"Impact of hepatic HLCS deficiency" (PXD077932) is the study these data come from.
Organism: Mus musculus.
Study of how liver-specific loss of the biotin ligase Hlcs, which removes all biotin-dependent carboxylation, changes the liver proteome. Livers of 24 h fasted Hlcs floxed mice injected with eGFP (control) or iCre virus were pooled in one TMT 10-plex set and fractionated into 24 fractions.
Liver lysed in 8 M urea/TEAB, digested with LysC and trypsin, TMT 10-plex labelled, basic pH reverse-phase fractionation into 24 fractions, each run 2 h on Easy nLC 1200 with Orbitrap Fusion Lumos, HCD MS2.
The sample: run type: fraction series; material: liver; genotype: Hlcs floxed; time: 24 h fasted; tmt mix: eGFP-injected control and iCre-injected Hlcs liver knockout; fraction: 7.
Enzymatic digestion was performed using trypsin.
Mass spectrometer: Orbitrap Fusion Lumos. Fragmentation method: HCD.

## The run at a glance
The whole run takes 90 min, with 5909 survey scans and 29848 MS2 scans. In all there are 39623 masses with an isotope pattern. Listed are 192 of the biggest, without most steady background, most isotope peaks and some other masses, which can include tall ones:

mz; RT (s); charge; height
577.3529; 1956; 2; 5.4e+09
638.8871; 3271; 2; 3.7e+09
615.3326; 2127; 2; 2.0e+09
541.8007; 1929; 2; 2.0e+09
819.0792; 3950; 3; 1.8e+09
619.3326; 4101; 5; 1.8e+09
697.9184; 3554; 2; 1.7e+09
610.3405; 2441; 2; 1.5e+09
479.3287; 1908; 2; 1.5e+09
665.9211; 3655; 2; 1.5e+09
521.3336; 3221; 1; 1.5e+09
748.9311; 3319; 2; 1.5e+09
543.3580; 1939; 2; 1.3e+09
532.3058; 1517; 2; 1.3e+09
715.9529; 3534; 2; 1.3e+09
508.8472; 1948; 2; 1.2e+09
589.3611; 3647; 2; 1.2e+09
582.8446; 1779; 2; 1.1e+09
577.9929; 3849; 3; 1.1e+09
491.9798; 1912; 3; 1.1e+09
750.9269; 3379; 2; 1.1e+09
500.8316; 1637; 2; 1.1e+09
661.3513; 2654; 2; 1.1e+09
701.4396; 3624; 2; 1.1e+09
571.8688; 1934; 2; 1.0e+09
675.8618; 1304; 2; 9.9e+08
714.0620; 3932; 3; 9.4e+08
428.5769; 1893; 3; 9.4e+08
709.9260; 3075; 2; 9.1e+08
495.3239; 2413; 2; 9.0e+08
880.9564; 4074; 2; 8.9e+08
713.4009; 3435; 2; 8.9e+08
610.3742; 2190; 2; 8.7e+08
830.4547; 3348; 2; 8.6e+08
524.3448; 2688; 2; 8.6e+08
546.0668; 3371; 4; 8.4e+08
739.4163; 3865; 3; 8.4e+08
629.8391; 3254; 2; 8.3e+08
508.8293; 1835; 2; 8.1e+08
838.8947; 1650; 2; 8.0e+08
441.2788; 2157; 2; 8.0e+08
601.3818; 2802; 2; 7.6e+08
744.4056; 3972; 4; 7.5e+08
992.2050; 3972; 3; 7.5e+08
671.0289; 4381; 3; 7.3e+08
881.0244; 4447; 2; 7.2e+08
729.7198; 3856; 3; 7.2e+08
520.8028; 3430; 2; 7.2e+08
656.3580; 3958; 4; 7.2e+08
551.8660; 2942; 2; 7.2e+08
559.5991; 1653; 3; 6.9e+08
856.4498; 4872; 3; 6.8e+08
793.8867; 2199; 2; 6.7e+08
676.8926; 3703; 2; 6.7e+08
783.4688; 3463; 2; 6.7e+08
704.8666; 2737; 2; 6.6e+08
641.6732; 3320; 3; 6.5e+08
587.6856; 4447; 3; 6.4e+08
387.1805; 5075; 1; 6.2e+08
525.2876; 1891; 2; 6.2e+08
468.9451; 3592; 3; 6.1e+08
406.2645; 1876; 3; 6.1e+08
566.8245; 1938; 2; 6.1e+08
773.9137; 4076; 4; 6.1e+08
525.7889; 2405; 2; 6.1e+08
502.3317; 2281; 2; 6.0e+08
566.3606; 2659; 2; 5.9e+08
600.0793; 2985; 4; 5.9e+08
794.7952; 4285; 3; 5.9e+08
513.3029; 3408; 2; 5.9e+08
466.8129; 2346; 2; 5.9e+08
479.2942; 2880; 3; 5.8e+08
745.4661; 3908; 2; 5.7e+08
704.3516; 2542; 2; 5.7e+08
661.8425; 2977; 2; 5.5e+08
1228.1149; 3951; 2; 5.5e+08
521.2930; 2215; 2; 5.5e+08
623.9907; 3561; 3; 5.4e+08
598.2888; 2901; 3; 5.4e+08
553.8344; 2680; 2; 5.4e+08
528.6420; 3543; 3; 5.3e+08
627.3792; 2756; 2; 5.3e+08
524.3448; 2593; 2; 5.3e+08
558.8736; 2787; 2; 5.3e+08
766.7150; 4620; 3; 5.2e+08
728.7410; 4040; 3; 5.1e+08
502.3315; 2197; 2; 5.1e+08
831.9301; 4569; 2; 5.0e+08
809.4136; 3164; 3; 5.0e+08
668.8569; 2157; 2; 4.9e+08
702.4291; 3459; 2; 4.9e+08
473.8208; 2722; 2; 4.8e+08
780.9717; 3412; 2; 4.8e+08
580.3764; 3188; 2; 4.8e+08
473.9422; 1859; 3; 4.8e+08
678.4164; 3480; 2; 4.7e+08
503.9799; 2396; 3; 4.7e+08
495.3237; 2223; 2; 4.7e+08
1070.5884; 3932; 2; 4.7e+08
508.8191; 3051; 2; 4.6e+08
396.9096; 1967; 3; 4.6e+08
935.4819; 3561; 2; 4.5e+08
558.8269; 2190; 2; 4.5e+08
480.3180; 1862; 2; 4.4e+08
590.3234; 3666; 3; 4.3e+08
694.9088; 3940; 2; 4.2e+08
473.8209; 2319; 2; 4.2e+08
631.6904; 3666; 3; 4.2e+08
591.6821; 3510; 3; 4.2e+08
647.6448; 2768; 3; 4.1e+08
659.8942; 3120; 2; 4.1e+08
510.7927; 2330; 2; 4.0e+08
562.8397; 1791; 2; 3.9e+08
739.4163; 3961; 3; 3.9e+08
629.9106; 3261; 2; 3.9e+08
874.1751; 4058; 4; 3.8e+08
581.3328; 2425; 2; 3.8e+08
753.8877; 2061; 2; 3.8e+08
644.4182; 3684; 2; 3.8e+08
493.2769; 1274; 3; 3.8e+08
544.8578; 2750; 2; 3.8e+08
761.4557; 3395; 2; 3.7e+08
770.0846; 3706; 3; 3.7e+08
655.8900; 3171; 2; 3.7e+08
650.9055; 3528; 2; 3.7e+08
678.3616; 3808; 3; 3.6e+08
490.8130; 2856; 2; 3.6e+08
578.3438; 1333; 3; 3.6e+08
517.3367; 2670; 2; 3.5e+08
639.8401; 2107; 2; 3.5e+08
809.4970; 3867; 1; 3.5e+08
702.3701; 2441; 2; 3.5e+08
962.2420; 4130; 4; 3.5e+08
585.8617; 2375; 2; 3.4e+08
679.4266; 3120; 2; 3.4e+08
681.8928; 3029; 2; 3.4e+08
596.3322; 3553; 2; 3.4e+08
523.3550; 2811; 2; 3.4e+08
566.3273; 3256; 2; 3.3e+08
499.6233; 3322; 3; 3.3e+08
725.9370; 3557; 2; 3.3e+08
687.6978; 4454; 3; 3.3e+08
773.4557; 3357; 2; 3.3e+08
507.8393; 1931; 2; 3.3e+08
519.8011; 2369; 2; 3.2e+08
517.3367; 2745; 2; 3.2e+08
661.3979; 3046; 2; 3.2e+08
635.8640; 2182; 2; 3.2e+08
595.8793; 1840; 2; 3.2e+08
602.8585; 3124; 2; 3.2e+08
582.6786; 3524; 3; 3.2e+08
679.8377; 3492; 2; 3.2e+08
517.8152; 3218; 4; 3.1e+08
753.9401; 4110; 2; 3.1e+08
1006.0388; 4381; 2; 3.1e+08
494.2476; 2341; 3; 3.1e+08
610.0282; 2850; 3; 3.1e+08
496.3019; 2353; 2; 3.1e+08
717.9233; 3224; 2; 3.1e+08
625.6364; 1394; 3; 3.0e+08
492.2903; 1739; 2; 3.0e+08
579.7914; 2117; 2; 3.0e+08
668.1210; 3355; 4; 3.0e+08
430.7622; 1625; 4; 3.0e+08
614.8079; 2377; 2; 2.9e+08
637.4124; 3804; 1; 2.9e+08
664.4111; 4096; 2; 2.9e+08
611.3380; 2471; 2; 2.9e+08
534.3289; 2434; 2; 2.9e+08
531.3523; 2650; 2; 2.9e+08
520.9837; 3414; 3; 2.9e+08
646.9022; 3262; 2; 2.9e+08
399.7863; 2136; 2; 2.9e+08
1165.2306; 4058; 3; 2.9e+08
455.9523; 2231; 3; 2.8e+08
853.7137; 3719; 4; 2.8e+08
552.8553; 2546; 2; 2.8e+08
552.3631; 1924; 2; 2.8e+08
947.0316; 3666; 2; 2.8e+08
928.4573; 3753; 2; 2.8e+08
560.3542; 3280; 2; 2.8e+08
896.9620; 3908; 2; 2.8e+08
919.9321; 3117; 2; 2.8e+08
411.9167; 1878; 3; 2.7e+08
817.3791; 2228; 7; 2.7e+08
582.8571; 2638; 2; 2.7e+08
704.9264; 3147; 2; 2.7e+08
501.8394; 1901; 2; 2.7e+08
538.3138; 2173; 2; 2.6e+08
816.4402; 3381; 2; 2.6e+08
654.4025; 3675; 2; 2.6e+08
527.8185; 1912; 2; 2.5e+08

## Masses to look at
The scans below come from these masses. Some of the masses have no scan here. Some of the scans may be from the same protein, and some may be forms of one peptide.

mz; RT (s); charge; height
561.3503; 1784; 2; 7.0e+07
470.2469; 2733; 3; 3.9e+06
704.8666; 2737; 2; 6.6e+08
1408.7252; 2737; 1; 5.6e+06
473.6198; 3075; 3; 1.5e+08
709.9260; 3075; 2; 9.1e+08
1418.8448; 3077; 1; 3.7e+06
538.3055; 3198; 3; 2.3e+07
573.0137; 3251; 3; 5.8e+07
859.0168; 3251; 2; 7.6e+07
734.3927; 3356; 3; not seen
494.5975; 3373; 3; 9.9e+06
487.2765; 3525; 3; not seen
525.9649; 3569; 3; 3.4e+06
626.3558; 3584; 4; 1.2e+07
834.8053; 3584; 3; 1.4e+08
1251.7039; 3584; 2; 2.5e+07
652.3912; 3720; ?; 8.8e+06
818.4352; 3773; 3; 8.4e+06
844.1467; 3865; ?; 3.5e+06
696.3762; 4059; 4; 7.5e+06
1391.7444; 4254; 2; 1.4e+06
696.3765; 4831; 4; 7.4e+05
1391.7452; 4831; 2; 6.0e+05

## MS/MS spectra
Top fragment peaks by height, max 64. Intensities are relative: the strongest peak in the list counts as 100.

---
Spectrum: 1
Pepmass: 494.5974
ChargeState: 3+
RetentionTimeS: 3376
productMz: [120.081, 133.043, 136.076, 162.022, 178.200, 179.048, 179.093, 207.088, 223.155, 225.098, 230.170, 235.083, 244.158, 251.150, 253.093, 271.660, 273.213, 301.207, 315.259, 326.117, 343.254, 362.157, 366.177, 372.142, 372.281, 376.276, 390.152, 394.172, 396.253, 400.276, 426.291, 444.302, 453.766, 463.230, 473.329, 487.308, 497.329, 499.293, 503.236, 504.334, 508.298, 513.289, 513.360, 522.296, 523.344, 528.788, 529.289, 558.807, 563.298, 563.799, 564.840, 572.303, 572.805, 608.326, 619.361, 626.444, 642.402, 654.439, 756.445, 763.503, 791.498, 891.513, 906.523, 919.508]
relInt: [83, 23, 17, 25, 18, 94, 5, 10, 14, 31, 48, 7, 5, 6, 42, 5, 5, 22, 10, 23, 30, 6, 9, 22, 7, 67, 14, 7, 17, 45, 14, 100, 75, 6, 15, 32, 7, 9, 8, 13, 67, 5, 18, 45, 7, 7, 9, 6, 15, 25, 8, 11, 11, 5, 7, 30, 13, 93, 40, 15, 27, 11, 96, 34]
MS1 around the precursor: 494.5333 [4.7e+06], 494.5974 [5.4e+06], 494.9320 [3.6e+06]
Proposed sequence: (+229.16)-LTPIHDHIFC(+57.02)
Estimated probability: 0.99
Close rivals: none
Fragment annotation: 120.081 -> immonium F; 133.043 -> immonium C(cam); 179.048 -> y1; 223.155 -> IH-CO internal; 225.098 -> HD-CO internal; 230.170 -> whole tag; 251.150 -> IH internal; 253.093 -> HD internal; 315.259 -> a1; 326.117 -> y2; 343.254 -> b1; 366.177 -> IHD internal; 390.152 -> HDH internal; 396.253 -> b5^2; 426.291 -> b2-H2O; 444.302 -> b2; 453.766 -> b6^2; 463.230 -> PIHD internal; 503.236 -> IHDH internal; 513.289 -> b7-H2O^2; 513.360 -> a3; 522.296 -> b7^2; 523.344 -> b3-H2O; 626.444 -> a4; 654.439 -> b4; 763.503 -> a5; 791.498 -> b5; 906.523 -> b6

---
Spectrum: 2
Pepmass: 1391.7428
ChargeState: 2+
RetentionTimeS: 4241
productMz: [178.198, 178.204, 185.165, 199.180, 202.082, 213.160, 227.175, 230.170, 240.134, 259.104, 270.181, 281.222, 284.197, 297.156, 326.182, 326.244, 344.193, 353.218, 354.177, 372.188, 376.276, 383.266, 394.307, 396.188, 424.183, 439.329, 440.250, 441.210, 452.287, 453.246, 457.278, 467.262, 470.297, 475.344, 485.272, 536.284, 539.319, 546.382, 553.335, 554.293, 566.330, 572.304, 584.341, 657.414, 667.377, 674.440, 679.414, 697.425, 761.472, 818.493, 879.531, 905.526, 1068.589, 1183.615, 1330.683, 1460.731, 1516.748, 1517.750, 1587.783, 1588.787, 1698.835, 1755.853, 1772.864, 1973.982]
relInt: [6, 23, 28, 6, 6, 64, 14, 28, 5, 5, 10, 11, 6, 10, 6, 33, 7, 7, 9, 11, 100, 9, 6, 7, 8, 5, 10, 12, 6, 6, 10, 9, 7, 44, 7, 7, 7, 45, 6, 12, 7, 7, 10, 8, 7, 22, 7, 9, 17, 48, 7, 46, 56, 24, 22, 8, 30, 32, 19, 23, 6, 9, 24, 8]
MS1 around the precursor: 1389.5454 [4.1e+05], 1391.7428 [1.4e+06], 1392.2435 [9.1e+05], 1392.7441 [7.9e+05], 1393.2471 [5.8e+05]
Proposed sequence: VLILGSGGLSIGQAGEFDYSGSQAVK(+229.16)
Estimated probability: 0.99
Close rivals: none
Fragment annotation: 185.165 -> a2; 199.180 -> LI-CO internal; 202.082 -> GSG internal; 213.160 -> b2; 227.175 -> LI internal; 230.170 -> whole tag; 259.104 -> GSGG internal; 284.197 -> ILG internal; 326.244 -> b3; 376.276 -> y1; 439.329 -> b4; 475.344 -> y2; 546.382 -> y3; 657.414 -> y4-NH3; 674.440 -> y4; 679.414 -> b8-H2O; 697.425 -> b8; 761.472 -> y5; 818.493 -> y6; 879.531 -> b10-H2O; 905.526 -> y7; 1068.589 -> y8; 1183.615 -> y9; 1330.683 -> y10; 1516.748 -> y12; 1517.750 -> y12 isotope; 1587.783 -> y13; 1588.787 -> y13 isotope; 1755.853 -> y15-NH3; 1772.864 -> y15

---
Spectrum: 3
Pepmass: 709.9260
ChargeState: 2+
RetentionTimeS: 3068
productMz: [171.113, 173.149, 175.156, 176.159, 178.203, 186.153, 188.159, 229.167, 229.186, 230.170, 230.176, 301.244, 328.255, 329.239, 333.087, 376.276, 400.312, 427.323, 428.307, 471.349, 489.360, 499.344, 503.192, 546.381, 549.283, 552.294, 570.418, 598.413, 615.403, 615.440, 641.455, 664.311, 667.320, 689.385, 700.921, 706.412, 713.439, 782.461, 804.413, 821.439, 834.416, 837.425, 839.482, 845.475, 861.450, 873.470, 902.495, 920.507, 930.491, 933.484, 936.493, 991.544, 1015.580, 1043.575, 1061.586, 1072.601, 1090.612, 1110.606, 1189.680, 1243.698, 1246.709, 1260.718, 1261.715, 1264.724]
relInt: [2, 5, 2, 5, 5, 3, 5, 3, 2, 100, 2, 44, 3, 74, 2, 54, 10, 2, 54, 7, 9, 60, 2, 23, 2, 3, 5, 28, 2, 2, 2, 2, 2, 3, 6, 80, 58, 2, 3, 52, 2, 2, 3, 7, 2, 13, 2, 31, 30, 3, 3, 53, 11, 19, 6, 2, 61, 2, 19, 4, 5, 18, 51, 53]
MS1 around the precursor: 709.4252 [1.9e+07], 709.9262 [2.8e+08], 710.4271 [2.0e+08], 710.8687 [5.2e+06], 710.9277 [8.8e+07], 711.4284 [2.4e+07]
Proposed sequence: (+229.16)-VVAVDC(+57.02)GIK(+229.16)
Estimated probability: 0.99
Close rivals: none
Fragment annotation: 171.113 -> VA internal; 230.170 -> whole tag; 301.244 -> a1; 329.239 -> b1; 333.087 -> DC(+57.02)G internal; 376.276 -> y1; 400.312 -> a2; 428.307 -> b2; 471.349 -> a3; 489.360 -> y2; 499.344 -> b3; 546.381 -> y3; 570.418 -> a4; 598.413 -> b4; 689.385 -> y4-NH3; 700.921 -> precursor-H2O^2; 706.412 -> y4; 713.439 -> b5; 804.413 -> y5-NH3; 821.439 -> y5; 845.475 -> a6; 873.470 -> b6; 902.495 -> y6-H2O; 920.507 -> y6; 930.491 -> b7; 991.544 -> y7; 1015.580 -> a8; 1043.575 -> b8; 1072.601 -> y8-H2O; 1090.612 -> y8

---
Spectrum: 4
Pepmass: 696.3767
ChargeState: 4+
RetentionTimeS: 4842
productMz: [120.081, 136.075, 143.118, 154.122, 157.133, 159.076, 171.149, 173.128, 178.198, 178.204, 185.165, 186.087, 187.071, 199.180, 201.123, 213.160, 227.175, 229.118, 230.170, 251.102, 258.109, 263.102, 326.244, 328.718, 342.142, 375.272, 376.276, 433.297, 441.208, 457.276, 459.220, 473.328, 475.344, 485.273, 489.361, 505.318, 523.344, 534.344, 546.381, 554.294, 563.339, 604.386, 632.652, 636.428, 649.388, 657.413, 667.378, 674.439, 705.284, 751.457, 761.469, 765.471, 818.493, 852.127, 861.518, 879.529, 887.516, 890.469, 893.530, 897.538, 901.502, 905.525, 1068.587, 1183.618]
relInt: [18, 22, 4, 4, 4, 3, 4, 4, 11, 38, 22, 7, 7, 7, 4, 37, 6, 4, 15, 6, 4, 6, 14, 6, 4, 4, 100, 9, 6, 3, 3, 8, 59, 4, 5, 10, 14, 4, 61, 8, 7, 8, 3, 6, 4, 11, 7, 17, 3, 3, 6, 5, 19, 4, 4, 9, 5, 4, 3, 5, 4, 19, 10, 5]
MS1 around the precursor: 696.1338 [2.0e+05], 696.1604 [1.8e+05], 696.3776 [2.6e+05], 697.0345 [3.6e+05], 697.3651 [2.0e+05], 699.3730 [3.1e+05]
The same neutral mass as scan 2, at another charge, but 10 min later. The peaks in common include scan 2's y2, y3, y4, y5, y6, y7, y8 and y9.
Proposed sequence: VLILGSGGLSIGQAGEFDYSGSQAVK(+229.16)
Estimated probability: 0.90
Close rivals: none
Fragment annotation: 120.081 -> immonium F; 136.075 -> immonium Y; 159.076 -> GE-CO internal; 173.128 -> LS-CO internal; 185.165 -> a2; 186.087 -> GQ internal; 187.071 -> GE internal; 199.180 -> LI-CO internal; 201.123 -> LS internal; 213.160 -> b2; 227.175 -> LI internal; 230.170 -> whole tag; 251.102 -> YS internal; 258.109 -> AGE internal; 263.102 -> FD internal; 326.244 -> b3; 376.276 -> y1; 475.344 -> y2; 546.381 -> y3; 657.413 -> y4-NH3; 674.439 -> y4; 761.469 -> y5; 818.493 -> y6; 879.529 -> b10-H2O; 887.516 -> y7-H2O; 897.538 -> b10; 905.525 -> y7; 1068.587 -> y8; 1183.618 -> y9

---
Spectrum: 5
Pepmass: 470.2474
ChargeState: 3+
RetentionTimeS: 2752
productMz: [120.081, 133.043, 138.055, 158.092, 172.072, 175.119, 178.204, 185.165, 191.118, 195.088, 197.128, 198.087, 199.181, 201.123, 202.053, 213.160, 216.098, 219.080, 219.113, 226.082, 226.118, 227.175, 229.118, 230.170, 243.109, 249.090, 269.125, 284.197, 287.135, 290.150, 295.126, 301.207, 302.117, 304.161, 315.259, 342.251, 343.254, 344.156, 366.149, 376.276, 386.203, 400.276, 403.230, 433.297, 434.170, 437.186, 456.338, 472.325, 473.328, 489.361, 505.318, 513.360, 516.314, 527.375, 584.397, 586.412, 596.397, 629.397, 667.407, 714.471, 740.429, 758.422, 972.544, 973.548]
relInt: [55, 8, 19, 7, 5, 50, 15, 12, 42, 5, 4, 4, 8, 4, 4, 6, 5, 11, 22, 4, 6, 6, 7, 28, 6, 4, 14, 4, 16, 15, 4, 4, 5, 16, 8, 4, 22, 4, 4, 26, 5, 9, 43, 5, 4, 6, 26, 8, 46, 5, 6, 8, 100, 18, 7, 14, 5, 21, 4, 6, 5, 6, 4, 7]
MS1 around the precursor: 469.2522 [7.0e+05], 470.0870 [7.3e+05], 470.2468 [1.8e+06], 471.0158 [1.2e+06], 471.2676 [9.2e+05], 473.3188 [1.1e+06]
Proposed sequence: AFAM(+15.99)TNQILVER
Estimated probability: 0.99
Close rivals: none
Fragment annotation: 120.081 -> immonium F; 158.092 -> y1-NH3; 175.119 -> y1; 185.165 -> LV-CO internal; 191.118 -> a2; 198.087 -> TN-H2O internal; 199.181 -> IL-CO internal; 201.123 -> VE-CO internal; 213.160 -> LV internal; 216.098 -> TN internal; 219.080 -> AM(+15.99) internal; 219.113 -> b2; 227.175 -> IL internal; 229.118 -> VE internal; 243.109 -> NQ internal; 249.090 -> M(+15.99)T internal; 287.135 -> y2-NH3; 290.150 -> b3; 304.161 -> y2; 344.156 -> TNQ internal; 366.149 -> FAM(+15.99) internal; 386.203 -> y3-NH3; 403.230 -> y3; 434.170 -> AM(+15.99)TN internal; 437.186 -> b4; 516.314 -> y4; 629.397 -> y5; 740.429 -> y6-NH3; 972.544 -> y8

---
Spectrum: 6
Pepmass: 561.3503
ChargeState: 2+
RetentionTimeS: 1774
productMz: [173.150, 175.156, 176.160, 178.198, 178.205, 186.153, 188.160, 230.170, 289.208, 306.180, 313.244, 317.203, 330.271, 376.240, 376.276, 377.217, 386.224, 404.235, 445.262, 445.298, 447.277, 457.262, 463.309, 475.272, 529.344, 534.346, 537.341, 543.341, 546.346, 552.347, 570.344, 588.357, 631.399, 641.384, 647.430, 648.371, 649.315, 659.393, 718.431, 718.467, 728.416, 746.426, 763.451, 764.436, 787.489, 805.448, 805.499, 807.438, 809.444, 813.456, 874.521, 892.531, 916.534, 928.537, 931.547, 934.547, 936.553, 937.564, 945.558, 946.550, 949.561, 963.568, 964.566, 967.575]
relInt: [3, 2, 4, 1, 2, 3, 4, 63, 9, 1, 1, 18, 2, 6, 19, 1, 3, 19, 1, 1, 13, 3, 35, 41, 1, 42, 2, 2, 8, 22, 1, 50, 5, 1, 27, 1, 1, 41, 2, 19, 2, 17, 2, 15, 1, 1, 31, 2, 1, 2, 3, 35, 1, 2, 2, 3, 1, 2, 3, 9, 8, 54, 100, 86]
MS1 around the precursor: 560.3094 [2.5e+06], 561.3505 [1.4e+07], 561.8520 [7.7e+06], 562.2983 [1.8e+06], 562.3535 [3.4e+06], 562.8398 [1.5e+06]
Proposed sequence: (+229.16)-SSALASK(+229.16)
Estimated probability: 0.99
Close rivals: none
Fragment annotation: 230.170 -> whole tag; 289.208 -> a1; 317.203 -> b1; 376.240 -> a2; 376.276 -> y1; 386.224 -> b2-H2O; 404.235 -> b2; 445.298 -> y2-H2O; 447.277 -> a3; 457.262 -> b3-H2O; 463.309 -> y2; 475.272 -> b3; 534.346 -> y3; 552.347 -> precursor-H2O^2; 570.344 -> b4-H2O; 588.357 -> b4; 631.399 -> a5; 641.384 -> b5-H2O; 647.430 -> y4; 659.393 -> b5; 718.431 -> a6; 718.467 -> y5; 728.416 -> b6-H2O; 746.426 -> b6; 787.489 -> y6-H2O; 805.499 -> y6

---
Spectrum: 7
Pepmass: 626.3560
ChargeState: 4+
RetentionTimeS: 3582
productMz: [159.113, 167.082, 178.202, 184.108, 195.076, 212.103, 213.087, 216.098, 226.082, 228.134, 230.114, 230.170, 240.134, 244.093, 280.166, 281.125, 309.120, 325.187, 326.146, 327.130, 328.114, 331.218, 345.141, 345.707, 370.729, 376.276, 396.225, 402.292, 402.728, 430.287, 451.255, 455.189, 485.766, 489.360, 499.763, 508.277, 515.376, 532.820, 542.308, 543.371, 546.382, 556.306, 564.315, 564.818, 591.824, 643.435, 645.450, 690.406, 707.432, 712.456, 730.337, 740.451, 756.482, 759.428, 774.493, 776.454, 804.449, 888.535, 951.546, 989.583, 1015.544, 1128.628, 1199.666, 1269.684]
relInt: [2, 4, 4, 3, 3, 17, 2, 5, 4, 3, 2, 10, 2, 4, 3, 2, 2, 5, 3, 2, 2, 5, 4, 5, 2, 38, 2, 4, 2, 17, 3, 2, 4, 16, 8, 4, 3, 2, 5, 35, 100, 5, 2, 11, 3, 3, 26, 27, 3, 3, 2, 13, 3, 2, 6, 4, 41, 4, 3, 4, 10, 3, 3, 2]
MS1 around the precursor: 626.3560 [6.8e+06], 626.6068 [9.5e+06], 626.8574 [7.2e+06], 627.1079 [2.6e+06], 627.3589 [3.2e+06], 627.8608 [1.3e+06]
Proposed sequence: (+229.16)-TVLM(+15.99)NPNIASVQTNEVGLK(+229.16)
Estimated probability: 0.99
Close rivals: none
Fragment annotation: 184.108 -> NP-CO internal; 212.103 -> NP internal; 216.098 -> TN internal; 226.082 -> NE-H2O internal; 228.134 -> NI internal; 230.114 -> QT internal; 230.170 -> whole tag; 244.093 -> NE internal; 325.187 -> PNI internal; 326.146 -> NPN internal; 327.130 -> TNE-H2O internal; 331.218 -> b1; 345.141 -> TNE internal; 376.276 -> y1; 396.225 -> PNIA internal; 402.292 -> a2; 430.287 -> b2; 489.360 -> y2; 515.376 -> a3; 543.371 -> b3; 546.382 -> y3; 645.450 -> y4; 690.406 -> b4; 740.451 -> b5-CH4SO; 756.482 -> y5-H2O; 774.493 -> y5; 776.454 -> a5; 804.449 -> b5; 888.535 -> y6; 951.546 -> b7-CH4SO; 989.583 -> y7; 1015.544 -> b7; 1128.628 -> b8; 1199.666 -> b9

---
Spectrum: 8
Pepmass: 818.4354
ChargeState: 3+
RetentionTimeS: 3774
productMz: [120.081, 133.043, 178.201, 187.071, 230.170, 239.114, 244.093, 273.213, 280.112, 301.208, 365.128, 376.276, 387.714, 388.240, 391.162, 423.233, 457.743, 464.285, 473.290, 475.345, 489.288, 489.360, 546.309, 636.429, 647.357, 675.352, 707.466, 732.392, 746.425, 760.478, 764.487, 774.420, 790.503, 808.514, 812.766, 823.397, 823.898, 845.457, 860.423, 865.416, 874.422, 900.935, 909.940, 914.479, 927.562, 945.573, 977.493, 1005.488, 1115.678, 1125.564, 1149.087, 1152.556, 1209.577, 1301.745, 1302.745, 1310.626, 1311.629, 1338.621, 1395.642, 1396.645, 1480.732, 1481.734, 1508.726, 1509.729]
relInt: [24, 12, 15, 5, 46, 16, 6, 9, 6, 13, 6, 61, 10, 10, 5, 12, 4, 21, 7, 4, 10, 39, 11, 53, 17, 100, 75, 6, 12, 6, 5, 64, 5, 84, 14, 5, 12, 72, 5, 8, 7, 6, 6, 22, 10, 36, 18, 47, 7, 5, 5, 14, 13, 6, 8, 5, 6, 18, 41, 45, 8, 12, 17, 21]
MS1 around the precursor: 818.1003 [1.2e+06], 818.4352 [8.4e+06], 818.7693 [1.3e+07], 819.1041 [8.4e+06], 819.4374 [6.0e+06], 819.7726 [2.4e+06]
Proposed sequence: (+229.16)-ASTGEVAC(+57.02)FGEGIHTAFLK(+229.16)
Estimated probability: 0.99
Close rivals: none
Fragment annotation: 120.081 -> immonium F; 133.043 -> immonium C(cam); 187.071 -> GE internal; 230.170 -> whole tag; 239.114 -> HT internal; 244.093 -> GEG internal; 273.213 -> a1; 301.208 -> b1; 365.128 -> C(+57.02)FG internal; 376.276 -> y1; 388.240 -> b2; 391.162 -> FGEG internal; 423.233 -> IHTA internal; 464.285 -> y6-H2O^2; 473.290 -> y6^2; 489.288 -> b3; 489.360 -> y2; 546.309 -> b4; 636.429 -> y3; 647.357 -> a5; 675.352 -> b5; 707.466 -> y4; 746.425 -> a6; 774.420 -> b6; 790.503 -> y5-H2O; 808.514 -> y5; 812.766 -> precursor-NH3^3; 823.397 -> b14^2; 845.457 -> b7; 927.562 -> y6-H2O; 945.573 -> y6; 977.493 -> a8; 1005.488 -> b8; 1115.678 -> y8; 1152.556 -> b9; 1209.577 -> b10; 1301.745 -> y10; 1302.745 -> y10 isotope; 1310.626 -> a11; 1311.629 -> a11 isotope; 1338.621 -> b11; 1395.642 -> b12; 1396.645 -> b12 isotope; 1480.732 -> a13; 1481.734 -> a13 isotope; 1508.726 -> b13; 1509.729 -> b13 isotope

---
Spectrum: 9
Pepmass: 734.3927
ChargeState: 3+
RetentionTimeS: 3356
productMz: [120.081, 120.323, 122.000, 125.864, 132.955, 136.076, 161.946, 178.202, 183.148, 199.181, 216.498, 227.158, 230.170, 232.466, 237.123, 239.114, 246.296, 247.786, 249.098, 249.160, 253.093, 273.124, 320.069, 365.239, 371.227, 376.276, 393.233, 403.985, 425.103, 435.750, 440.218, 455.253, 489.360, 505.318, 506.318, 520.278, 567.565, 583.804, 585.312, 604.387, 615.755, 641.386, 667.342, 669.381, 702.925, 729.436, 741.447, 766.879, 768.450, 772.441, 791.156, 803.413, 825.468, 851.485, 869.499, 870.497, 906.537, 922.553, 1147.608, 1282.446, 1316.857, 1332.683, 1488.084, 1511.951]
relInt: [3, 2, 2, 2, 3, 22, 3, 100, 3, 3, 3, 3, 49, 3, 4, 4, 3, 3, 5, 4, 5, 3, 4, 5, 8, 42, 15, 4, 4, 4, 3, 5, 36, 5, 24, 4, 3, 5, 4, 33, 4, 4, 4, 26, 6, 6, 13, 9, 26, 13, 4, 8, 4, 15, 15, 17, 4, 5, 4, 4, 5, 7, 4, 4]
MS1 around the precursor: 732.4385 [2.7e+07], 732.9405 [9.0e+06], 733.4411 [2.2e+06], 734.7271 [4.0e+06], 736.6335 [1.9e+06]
Proposed sequence: (+229.16)-YLYVTYNGQEHDIK(+229.16)
Estimated probability: 0.99
Close rivals: none
Fragment annotation: 136.076 -> immonium Y; 230.170 -> whole tag; 253.093 -> HD internal; 365.239 -> a1; 371.227 -> y4^2; 376.276 -> y1; 393.233 -> b1; 435.750 -> y5^2; 489.360 -> y2; 506.318 -> b2; 585.312 -> y8^2; 604.387 -> y3; 641.386 -> a3; 669.381 -> b3; 741.447 -> y4; 768.450 -> b4; 851.485 -> b5-H2O; 869.499 -> b5; 870.497 -> y5; 1332.683 -> y9

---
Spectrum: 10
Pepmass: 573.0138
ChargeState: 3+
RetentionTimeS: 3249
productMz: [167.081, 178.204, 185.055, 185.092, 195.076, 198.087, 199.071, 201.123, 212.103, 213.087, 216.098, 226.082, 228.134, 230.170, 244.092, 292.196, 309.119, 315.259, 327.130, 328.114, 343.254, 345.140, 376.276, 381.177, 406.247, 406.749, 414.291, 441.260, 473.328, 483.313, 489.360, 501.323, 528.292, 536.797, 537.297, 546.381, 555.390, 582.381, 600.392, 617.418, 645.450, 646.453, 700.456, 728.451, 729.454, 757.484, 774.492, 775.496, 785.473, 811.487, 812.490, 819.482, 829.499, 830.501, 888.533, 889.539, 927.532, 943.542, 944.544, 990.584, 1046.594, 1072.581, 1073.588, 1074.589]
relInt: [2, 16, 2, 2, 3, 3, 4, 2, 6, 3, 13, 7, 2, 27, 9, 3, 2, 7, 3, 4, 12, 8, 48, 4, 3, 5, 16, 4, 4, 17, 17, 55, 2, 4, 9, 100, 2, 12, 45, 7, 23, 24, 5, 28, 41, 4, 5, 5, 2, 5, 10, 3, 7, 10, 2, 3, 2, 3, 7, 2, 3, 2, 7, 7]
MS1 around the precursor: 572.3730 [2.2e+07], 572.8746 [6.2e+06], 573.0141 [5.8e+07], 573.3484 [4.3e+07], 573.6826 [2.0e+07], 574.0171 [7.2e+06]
Against scan 7, the neutral mass is about 785.38 Da lighter. The peaks in common include that scan's y1, y2, y3, y4, y5 and y6. Shifted by that mass: that scan's b8 to 343.254 (b1 here), b9 to 414.291 (b2 here).
Proposed sequence: (+229.16)-IASVQTNEVGLK(+229.16)
Estimated probability: 0.99
Close rivals: none
Fragment annotation: 198.087 -> TN-H2O internal; 216.098 -> TN internal; 226.082 -> NE-H2O internal; 228.134 -> VQ internal; 230.170 -> whole tag; 244.092 -> NE internal; 315.259 -> a1; 327.130 -> TNE-H2O internal; 343.254 -> b1; 345.140 -> TNE internal; 376.276 -> y1; 414.291 -> b2; 473.328 -> a3; 483.313 -> b3-H2O; 489.360 -> y2; 501.323 -> b3; 546.381 -> y3; 582.381 -> b4-H2O; 600.392 -> b4; 645.450 -> y4; 700.456 -> a5; 728.451 -> b5; 774.492 -> y5; 811.487 -> b6-H2O; 829.499 -> b6; 888.533 -> y6; 889.539 -> y6 isotope; 943.542 -> b7; 1072.581 -> b8

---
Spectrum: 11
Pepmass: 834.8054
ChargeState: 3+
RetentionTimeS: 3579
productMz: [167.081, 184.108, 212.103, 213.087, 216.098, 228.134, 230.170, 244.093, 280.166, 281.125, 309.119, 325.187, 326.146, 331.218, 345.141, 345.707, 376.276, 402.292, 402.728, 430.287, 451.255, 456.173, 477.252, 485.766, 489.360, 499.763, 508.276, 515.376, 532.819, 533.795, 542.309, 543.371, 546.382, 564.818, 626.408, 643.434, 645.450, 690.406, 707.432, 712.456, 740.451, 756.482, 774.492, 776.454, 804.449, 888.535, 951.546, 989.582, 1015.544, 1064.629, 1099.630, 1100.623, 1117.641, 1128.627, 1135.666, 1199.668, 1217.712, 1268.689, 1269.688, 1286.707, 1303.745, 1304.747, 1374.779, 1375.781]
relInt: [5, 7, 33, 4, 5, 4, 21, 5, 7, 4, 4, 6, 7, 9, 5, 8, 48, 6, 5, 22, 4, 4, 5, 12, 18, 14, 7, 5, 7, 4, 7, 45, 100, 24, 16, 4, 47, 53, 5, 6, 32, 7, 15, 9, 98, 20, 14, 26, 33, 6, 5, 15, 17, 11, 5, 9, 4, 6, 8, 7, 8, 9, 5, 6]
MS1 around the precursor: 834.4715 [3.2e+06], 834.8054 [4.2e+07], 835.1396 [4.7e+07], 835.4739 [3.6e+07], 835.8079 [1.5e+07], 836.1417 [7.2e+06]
Same neutral mass as scan 7, at another charge and at about the same time. The peaks in common include scan 7's b9, y1, y2, y3, y4, y5, y6 and y7.
Proposed sequence: (+229.16)-TVLM(+15.99)NPNIASVQTNEVGLK(+229.16)
Estimated probability: 0.99
Close rivals: none
Fragment annotation: 184.108 -> NP-CO internal; 212.103 -> NP internal; 216.098 -> TN internal; 228.134 -> NI internal; 230.170 -> whole tag; 244.093 -> NE internal; 325.187 -> PNI internal; 326.146 -> NPN internal; 331.218 -> b1; 345.141 -> TNE internal; 376.276 -> y1; 402.292 -> a2; 430.287 -> b2; 489.360 -> y2; 515.376 -> a3; 543.371 -> b3; 546.382 -> y3; 626.408 -> b4-CH4SO; 645.450 -> y4; 690.406 -> b4; 740.451 -> b5-CH4SO; 756.482 -> y5-H2O; 774.492 -> y5; 776.454 -> a5; 804.449 -> b5; 888.535 -> y6; 951.546 -> b7-CH4SO; 989.582 -> y7; 1015.544 -> b7; 1064.629 -> b8-CH4SO; 1099.630 -> y8-H2O; 1100.623 -> y8-NH3; 1117.641 -> y8; 1128.627 -> b8; 1135.666 -> b9-CH4SO; 1199.668 -> b9; 1268.689 -> b10-H2O; 1269.688 -> b10-H2O isotope; 1286.707 -> b10; 1303.745 -> y10; 1304.747 -> y10 isotope; 1374.779 -> y11; 1375.781 -> y11 isotope

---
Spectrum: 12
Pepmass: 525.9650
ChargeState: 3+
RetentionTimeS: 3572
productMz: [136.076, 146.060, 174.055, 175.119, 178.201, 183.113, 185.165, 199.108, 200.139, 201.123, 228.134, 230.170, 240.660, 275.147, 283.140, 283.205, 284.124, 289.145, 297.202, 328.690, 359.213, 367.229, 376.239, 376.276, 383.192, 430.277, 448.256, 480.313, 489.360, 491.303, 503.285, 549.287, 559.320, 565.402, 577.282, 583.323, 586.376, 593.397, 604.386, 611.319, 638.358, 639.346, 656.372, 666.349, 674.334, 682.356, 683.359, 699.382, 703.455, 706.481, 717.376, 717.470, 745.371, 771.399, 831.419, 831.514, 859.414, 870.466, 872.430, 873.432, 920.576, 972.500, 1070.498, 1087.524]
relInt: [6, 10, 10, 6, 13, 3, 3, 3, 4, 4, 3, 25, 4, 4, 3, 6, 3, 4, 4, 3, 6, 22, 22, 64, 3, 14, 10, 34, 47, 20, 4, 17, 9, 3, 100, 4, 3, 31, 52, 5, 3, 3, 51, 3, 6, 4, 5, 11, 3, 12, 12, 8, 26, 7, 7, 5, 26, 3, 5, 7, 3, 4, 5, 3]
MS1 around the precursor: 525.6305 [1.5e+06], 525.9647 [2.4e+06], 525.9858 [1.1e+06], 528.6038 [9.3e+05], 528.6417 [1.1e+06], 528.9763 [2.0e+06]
Proposed sequence: (+229.16)-EW(+31.99)PANLDLK(+229.16)
Estimated probability: 0.90
Close rivals: none
Fragment annotation: 200.139 -> NL-CO internal; 228.134 -> NL internal; 230.170 -> whole tag; 283.140 -> PAN internal; 359.213 -> b1; 376.276 -> y1; 489.360 -> y2; 491.303 -> y7-H2O^2; 549.287 -> a2; 577.282 -> b2; 586.376 -> y3-H2O; 604.386 -> y3; 674.334 -> b3; 717.376 -> a4; 717.470 -> y4; 745.371 -> b4; 831.419 -> a5; 831.514 -> y5; 859.414 -> b5; 972.500 -> b6; 1070.498 -> b7-NH3; 1087.524 -> b7

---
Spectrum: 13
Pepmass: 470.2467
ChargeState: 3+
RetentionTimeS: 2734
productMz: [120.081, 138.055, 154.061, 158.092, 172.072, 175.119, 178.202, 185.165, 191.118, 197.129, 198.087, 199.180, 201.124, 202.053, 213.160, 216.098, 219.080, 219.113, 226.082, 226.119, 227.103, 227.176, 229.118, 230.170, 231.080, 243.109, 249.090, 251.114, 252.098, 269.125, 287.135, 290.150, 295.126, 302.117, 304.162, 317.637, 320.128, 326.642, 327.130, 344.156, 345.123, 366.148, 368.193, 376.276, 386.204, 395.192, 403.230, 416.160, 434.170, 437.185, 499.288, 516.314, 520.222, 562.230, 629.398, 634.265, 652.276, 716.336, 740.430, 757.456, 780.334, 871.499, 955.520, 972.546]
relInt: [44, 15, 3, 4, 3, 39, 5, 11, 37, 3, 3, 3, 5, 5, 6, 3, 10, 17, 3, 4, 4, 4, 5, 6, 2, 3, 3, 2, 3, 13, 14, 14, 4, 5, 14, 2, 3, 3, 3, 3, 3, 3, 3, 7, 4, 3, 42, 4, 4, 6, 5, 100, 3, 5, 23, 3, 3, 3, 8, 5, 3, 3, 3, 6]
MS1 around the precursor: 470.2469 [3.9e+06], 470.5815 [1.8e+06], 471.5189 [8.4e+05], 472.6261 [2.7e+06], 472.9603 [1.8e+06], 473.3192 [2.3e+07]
The same precursor as scan 5 and at about the same time. Recurring here: that scan's b3, b4, y1, y2, y3, y4, y5 and y8.
Proposed sequence: AFAM(+15.99)TNQILVER
Estimated probability: 0.99
Close rivals: none
Fragment annotation: 120.081 -> immonium F; 158.092 -> y1-NH3; 175.119 -> y1; 185.165 -> LV-CO internal; 191.118 -> a2; 198.087 -> TN-H2O internal; 199.180 -> IL-CO internal; 201.124 -> VE-CO internal; 213.160 -> LV internal; 216.098 -> TN internal; 219.080 -> AM(+15.99) internal; 219.113 -> b2; 227.176 -> IL internal; 229.118 -> VE internal; 231.080 -> M(+15.99)T-H2O internal; 243.109 -> NQ internal; 249.090 -> M(+15.99)T internal; 287.135 -> y2-NH3; 290.150 -> b3; 302.117 -> AM(+15.99)T-H2O internal; 304.162 -> y2; 320.128 -> AM(+15.99)T internal; 344.156 -> TNQ internal; 366.148 -> FAM(+15.99) internal; 386.204 -> y3-NH3; 403.230 -> y3; 434.170 -> AM(+15.99)TN internal; 437.185 -> b4; 499.288 -> y4-NH3; 516.314 -> y4; 520.222 -> b5-H2O; 629.398 -> y5; 634.265 -> b6-H2O; 652.276 -> b6; 716.336 -> b7-CH4SO; 740.430 -> y6-NH3; 757.456 -> y6; 780.334 -> b7; 871.499 -> y7; 955.520 -> y8-NH3; 972.546 -> y8

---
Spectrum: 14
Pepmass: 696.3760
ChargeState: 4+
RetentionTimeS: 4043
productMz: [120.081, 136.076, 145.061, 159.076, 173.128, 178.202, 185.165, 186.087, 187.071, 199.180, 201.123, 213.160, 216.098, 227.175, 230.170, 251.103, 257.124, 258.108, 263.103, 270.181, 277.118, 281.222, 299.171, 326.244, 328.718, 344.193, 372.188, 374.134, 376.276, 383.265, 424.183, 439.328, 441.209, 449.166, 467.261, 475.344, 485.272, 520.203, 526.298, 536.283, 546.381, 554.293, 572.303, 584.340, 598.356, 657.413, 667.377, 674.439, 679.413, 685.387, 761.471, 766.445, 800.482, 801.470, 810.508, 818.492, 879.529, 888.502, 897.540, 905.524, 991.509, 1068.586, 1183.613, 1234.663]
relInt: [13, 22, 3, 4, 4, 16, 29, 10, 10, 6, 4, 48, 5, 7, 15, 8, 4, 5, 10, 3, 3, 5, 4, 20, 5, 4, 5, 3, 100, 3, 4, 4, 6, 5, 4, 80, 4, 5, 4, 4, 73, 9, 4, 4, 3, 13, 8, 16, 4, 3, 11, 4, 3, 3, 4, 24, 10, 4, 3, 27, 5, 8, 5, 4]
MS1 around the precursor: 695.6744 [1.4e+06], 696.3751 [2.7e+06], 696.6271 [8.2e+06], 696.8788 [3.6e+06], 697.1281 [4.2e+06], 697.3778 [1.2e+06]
Same precursor as scan 4, but 13 min earlier. Recurring here: that scan's y2, y3, y4, y5, y6, y7, y8 and y9.
Proposed sequence: VLILGSGGLSIGQAGEFDYSGSQAVK(+229.16)
Estimated probability: 0.99
Close rivals: none
Fragment annotation: 120.081 -> immonium F; 136.076 -> immonium Y; 145.061 -> GS internal; 159.076 -> GE-CO internal; 173.128 -> LS-CO internal; 185.165 -> a2; 186.087 -> GQ internal; 187.071 -> GE internal; 199.180 -> LI-CO internal; 201.123 -> LS internal; 213.160 -> b2; 216.098 -> SQ internal; 227.175 -> LI internal; 230.170 -> whole tag; 251.103 -> YS internal; 257.124 -> GQA internal; 258.108 -> AGE internal; 263.103 -> FD internal; 277.118 -> EF internal; 299.171 -> IGQ internal; 326.244 -> b3; 376.276 -> y1; 439.328 -> b4; 449.166 -> GEFD internal; 475.344 -> y2; 546.381 -> y3; 657.413 -> y4-NH3; 674.439 -> y4; 679.413 -> b8-H2O; 761.471 -> y5; 800.482 -> y6-H2O; 801.470 -> y6-NH3; 810.508 -> b9; 818.492 -> y6; 879.529 -> b10-H2O; 888.502 -> y7-NH3; 897.540 -> b10; 905.524 -> y7; 1068.586 -> y8; 1183.613 -> y9

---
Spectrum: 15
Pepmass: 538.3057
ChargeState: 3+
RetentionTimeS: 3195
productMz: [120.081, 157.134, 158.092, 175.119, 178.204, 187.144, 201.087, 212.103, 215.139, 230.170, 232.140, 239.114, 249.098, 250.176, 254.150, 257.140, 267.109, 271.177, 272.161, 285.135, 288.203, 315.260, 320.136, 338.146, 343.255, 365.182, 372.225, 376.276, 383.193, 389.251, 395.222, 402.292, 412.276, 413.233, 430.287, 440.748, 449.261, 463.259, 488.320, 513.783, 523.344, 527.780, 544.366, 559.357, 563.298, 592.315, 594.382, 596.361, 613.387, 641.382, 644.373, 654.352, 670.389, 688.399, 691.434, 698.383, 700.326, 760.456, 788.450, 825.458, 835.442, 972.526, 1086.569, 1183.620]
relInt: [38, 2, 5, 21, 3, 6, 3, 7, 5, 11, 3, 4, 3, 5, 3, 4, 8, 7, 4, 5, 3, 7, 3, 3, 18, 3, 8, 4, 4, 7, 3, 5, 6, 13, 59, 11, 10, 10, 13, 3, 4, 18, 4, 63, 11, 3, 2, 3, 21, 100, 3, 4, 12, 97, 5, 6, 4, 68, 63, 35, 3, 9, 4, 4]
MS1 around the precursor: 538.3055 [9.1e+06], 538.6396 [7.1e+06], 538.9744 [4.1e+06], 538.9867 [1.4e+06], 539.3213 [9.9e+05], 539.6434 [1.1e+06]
Proposed sequence: (+229.16)-LSPNFHEAVTLR
Estimated probability: 0.99
Close rivals: none
Fragment annotation: 120.081 -> immonium F; 158.092 -> y1-NH3; 175.119 -> y1; 187.144 -> TL-CO internal; 201.087 -> EA internal; 212.103 -> PN internal; 215.139 -> TL internal; 230.170 -> whole tag; 239.114 -> HE-CO internal; 249.098 -> HE-H2O internal; 254.150 -> AVT-H2O internal; 257.140 -> FH-CO internal; 267.109 -> HE internal; 271.177 -> y2-NH3; 272.161 -> AVT internal; 285.135 -> FH internal; 288.203 -> y2; 315.260 -> a1; 320.136 -> HEA-H2O internal; 338.146 -> HEA internal; 343.255 -> b1; 372.225 -> y3-NH3; 389.251 -> y3; 402.292 -> a2; 412.276 -> b2-H2O; 413.233 -> y7^2; 430.287 -> b2; 463.259 -> b6^2; 488.320 -> y4; 527.780 -> b7^2; 559.357 -> y5; 563.298 -> b8^2; 592.315 -> y10^2; 613.387 -> a4; 641.382 -> b4; 654.352 -> b10-H2O^2; 670.389 -> y6-H2O; 688.399 -> y6; 760.456 -> a5; 788.450 -> b5; 825.458 -> y7; 972.526 -> y8; 1086.569 -> y9; 1183.620 -> y10

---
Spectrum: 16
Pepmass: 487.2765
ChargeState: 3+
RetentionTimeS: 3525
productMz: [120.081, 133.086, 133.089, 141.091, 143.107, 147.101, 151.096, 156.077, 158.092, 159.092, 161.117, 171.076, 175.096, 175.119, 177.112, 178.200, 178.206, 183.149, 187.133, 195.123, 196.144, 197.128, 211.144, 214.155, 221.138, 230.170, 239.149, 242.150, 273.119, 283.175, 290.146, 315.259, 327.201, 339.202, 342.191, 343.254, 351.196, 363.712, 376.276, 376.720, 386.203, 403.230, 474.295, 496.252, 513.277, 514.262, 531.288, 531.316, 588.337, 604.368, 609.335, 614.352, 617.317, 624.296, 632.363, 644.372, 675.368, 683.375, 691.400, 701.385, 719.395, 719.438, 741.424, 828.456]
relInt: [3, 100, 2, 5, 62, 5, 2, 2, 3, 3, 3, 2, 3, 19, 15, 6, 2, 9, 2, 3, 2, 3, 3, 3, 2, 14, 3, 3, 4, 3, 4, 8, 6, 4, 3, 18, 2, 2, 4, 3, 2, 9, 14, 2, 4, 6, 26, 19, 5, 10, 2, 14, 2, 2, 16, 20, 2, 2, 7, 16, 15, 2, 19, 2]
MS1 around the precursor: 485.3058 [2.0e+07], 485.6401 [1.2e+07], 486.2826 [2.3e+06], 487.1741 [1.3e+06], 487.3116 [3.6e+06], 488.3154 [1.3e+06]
Proposed sequence: (+229.16)-IMGTSPLQIDR
Estimated probability: 0.99
Close rivals: none
Fragment annotation: 158.092 -> y1-NH3; 175.119 -> y1; 183.149 -> PL-CO internal; 211.144 -> PL internal; 214.155 -> LQ-CO internal; 230.170 -> whole tag; 242.150 -> LQ internal; 273.119 -> y2-NH3; 290.146 -> y2; 315.259 -> a1; 339.202 -> PLQ internal; 343.254 -> b1; 386.203 -> y3-NH3; 403.230 -> y3; 474.295 -> b2; 513.277 -> y4-H2O; 514.262 -> y4-NH3; 531.288 -> y4; 531.316 -> b3; 604.368 -> a4; 614.352 -> b4-H2O; 632.363 -> b4; 644.372 -> y5; 691.400 -> a5; 701.385 -> b5-H2O; 719.395 -> b5; 741.424 -> y6; 828.456 -> y7

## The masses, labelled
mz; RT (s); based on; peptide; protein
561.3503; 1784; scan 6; (+229.16)-SSALASK(+229.16); Cps1 (or a close relative)
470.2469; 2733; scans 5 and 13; AFAM(+15.99)TNQILVER; Cps1
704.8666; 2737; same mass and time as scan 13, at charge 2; AFAM(+15.99)TNQILVER; Cps1
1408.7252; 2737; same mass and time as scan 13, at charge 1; AFAM(+15.99)TNQILVER; Cps1
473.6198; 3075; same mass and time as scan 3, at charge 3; (+229.16)-VVAVDC(+57.02)GIK(+229.16); Cps1
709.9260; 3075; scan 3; (+229.16)-VVAVDC(+57.02)GIK(+229.16); Cps1
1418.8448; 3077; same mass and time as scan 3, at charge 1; (+229.16)-VVAVDC(+57.02)GIK(+229.16); Cps1
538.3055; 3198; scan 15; (+229.16)-LSPNFHEAVTLR; Ptgr3
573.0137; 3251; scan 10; (+229.16)-IASVQTNEVGLK(+229.16); Cps1
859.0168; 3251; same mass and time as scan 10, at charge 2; (+229.16)-IASVQTNEVGLK(+229.16); Cps1
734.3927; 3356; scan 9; (+229.16)-YLYVTYNGQEHDIK(+229.16); Cps1
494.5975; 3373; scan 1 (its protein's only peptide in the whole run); (+229.16)-LTPIHDHIFC(+57.02); Psmb6 (rests on one peptide)
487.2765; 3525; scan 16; (+229.16)-IMGTSPLQIDR; Cps1
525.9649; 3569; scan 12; (+229.16)-EW(+31.99)PANLDLK(+229.16); Cps1
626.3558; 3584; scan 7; (+229.16)-TVLM(+15.99)NPNIASVQTNEVGLK(+229.16); Cps1
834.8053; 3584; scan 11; (+229.16)-TVLM(+15.99)NPNIASVQTNEVGLK(+229.16); Cps1
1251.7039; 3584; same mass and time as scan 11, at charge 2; (+229.16)-TVLM(+15.99)NPNIASVQTNEVGLK(+229.16); Cps1
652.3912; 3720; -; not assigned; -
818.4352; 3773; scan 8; (+229.16)-ASTGEVAC(+57.02)FGEGIHTAFLK(+229.16); Cps1
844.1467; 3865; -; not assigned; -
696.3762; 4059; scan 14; VLILGSGGLSIGQAGEFDYSGSQAVK(+229.16); Cps1
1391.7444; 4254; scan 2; VLILGSGGLSIGQAGEFDYSGSQAVK(+229.16); Cps1
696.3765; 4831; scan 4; VLILGSGGLSIGQAGEFDYSGSQAVK(+229.16); Cps1
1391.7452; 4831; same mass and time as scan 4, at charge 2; VLILGSGGLSIGQAGEFDYSGSQAVK(+229.16); Cps1

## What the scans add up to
- Scans 2, 3, 4, 5, 6, 7, 8, 9, 10, 11, 12, 13, 14 and 16: 10 peptides of Carbamoyl-phosphate synthase [ammonia], mitochondrial (Cps1, Q8C196). These scans cover residues 220-228, 425-450, 459-477, 613-624, 722-728, 832-840, 957-970, 1075-1085 and 1330-1348 of its 1500 residues. 1 of the peptides could also come from a close relative.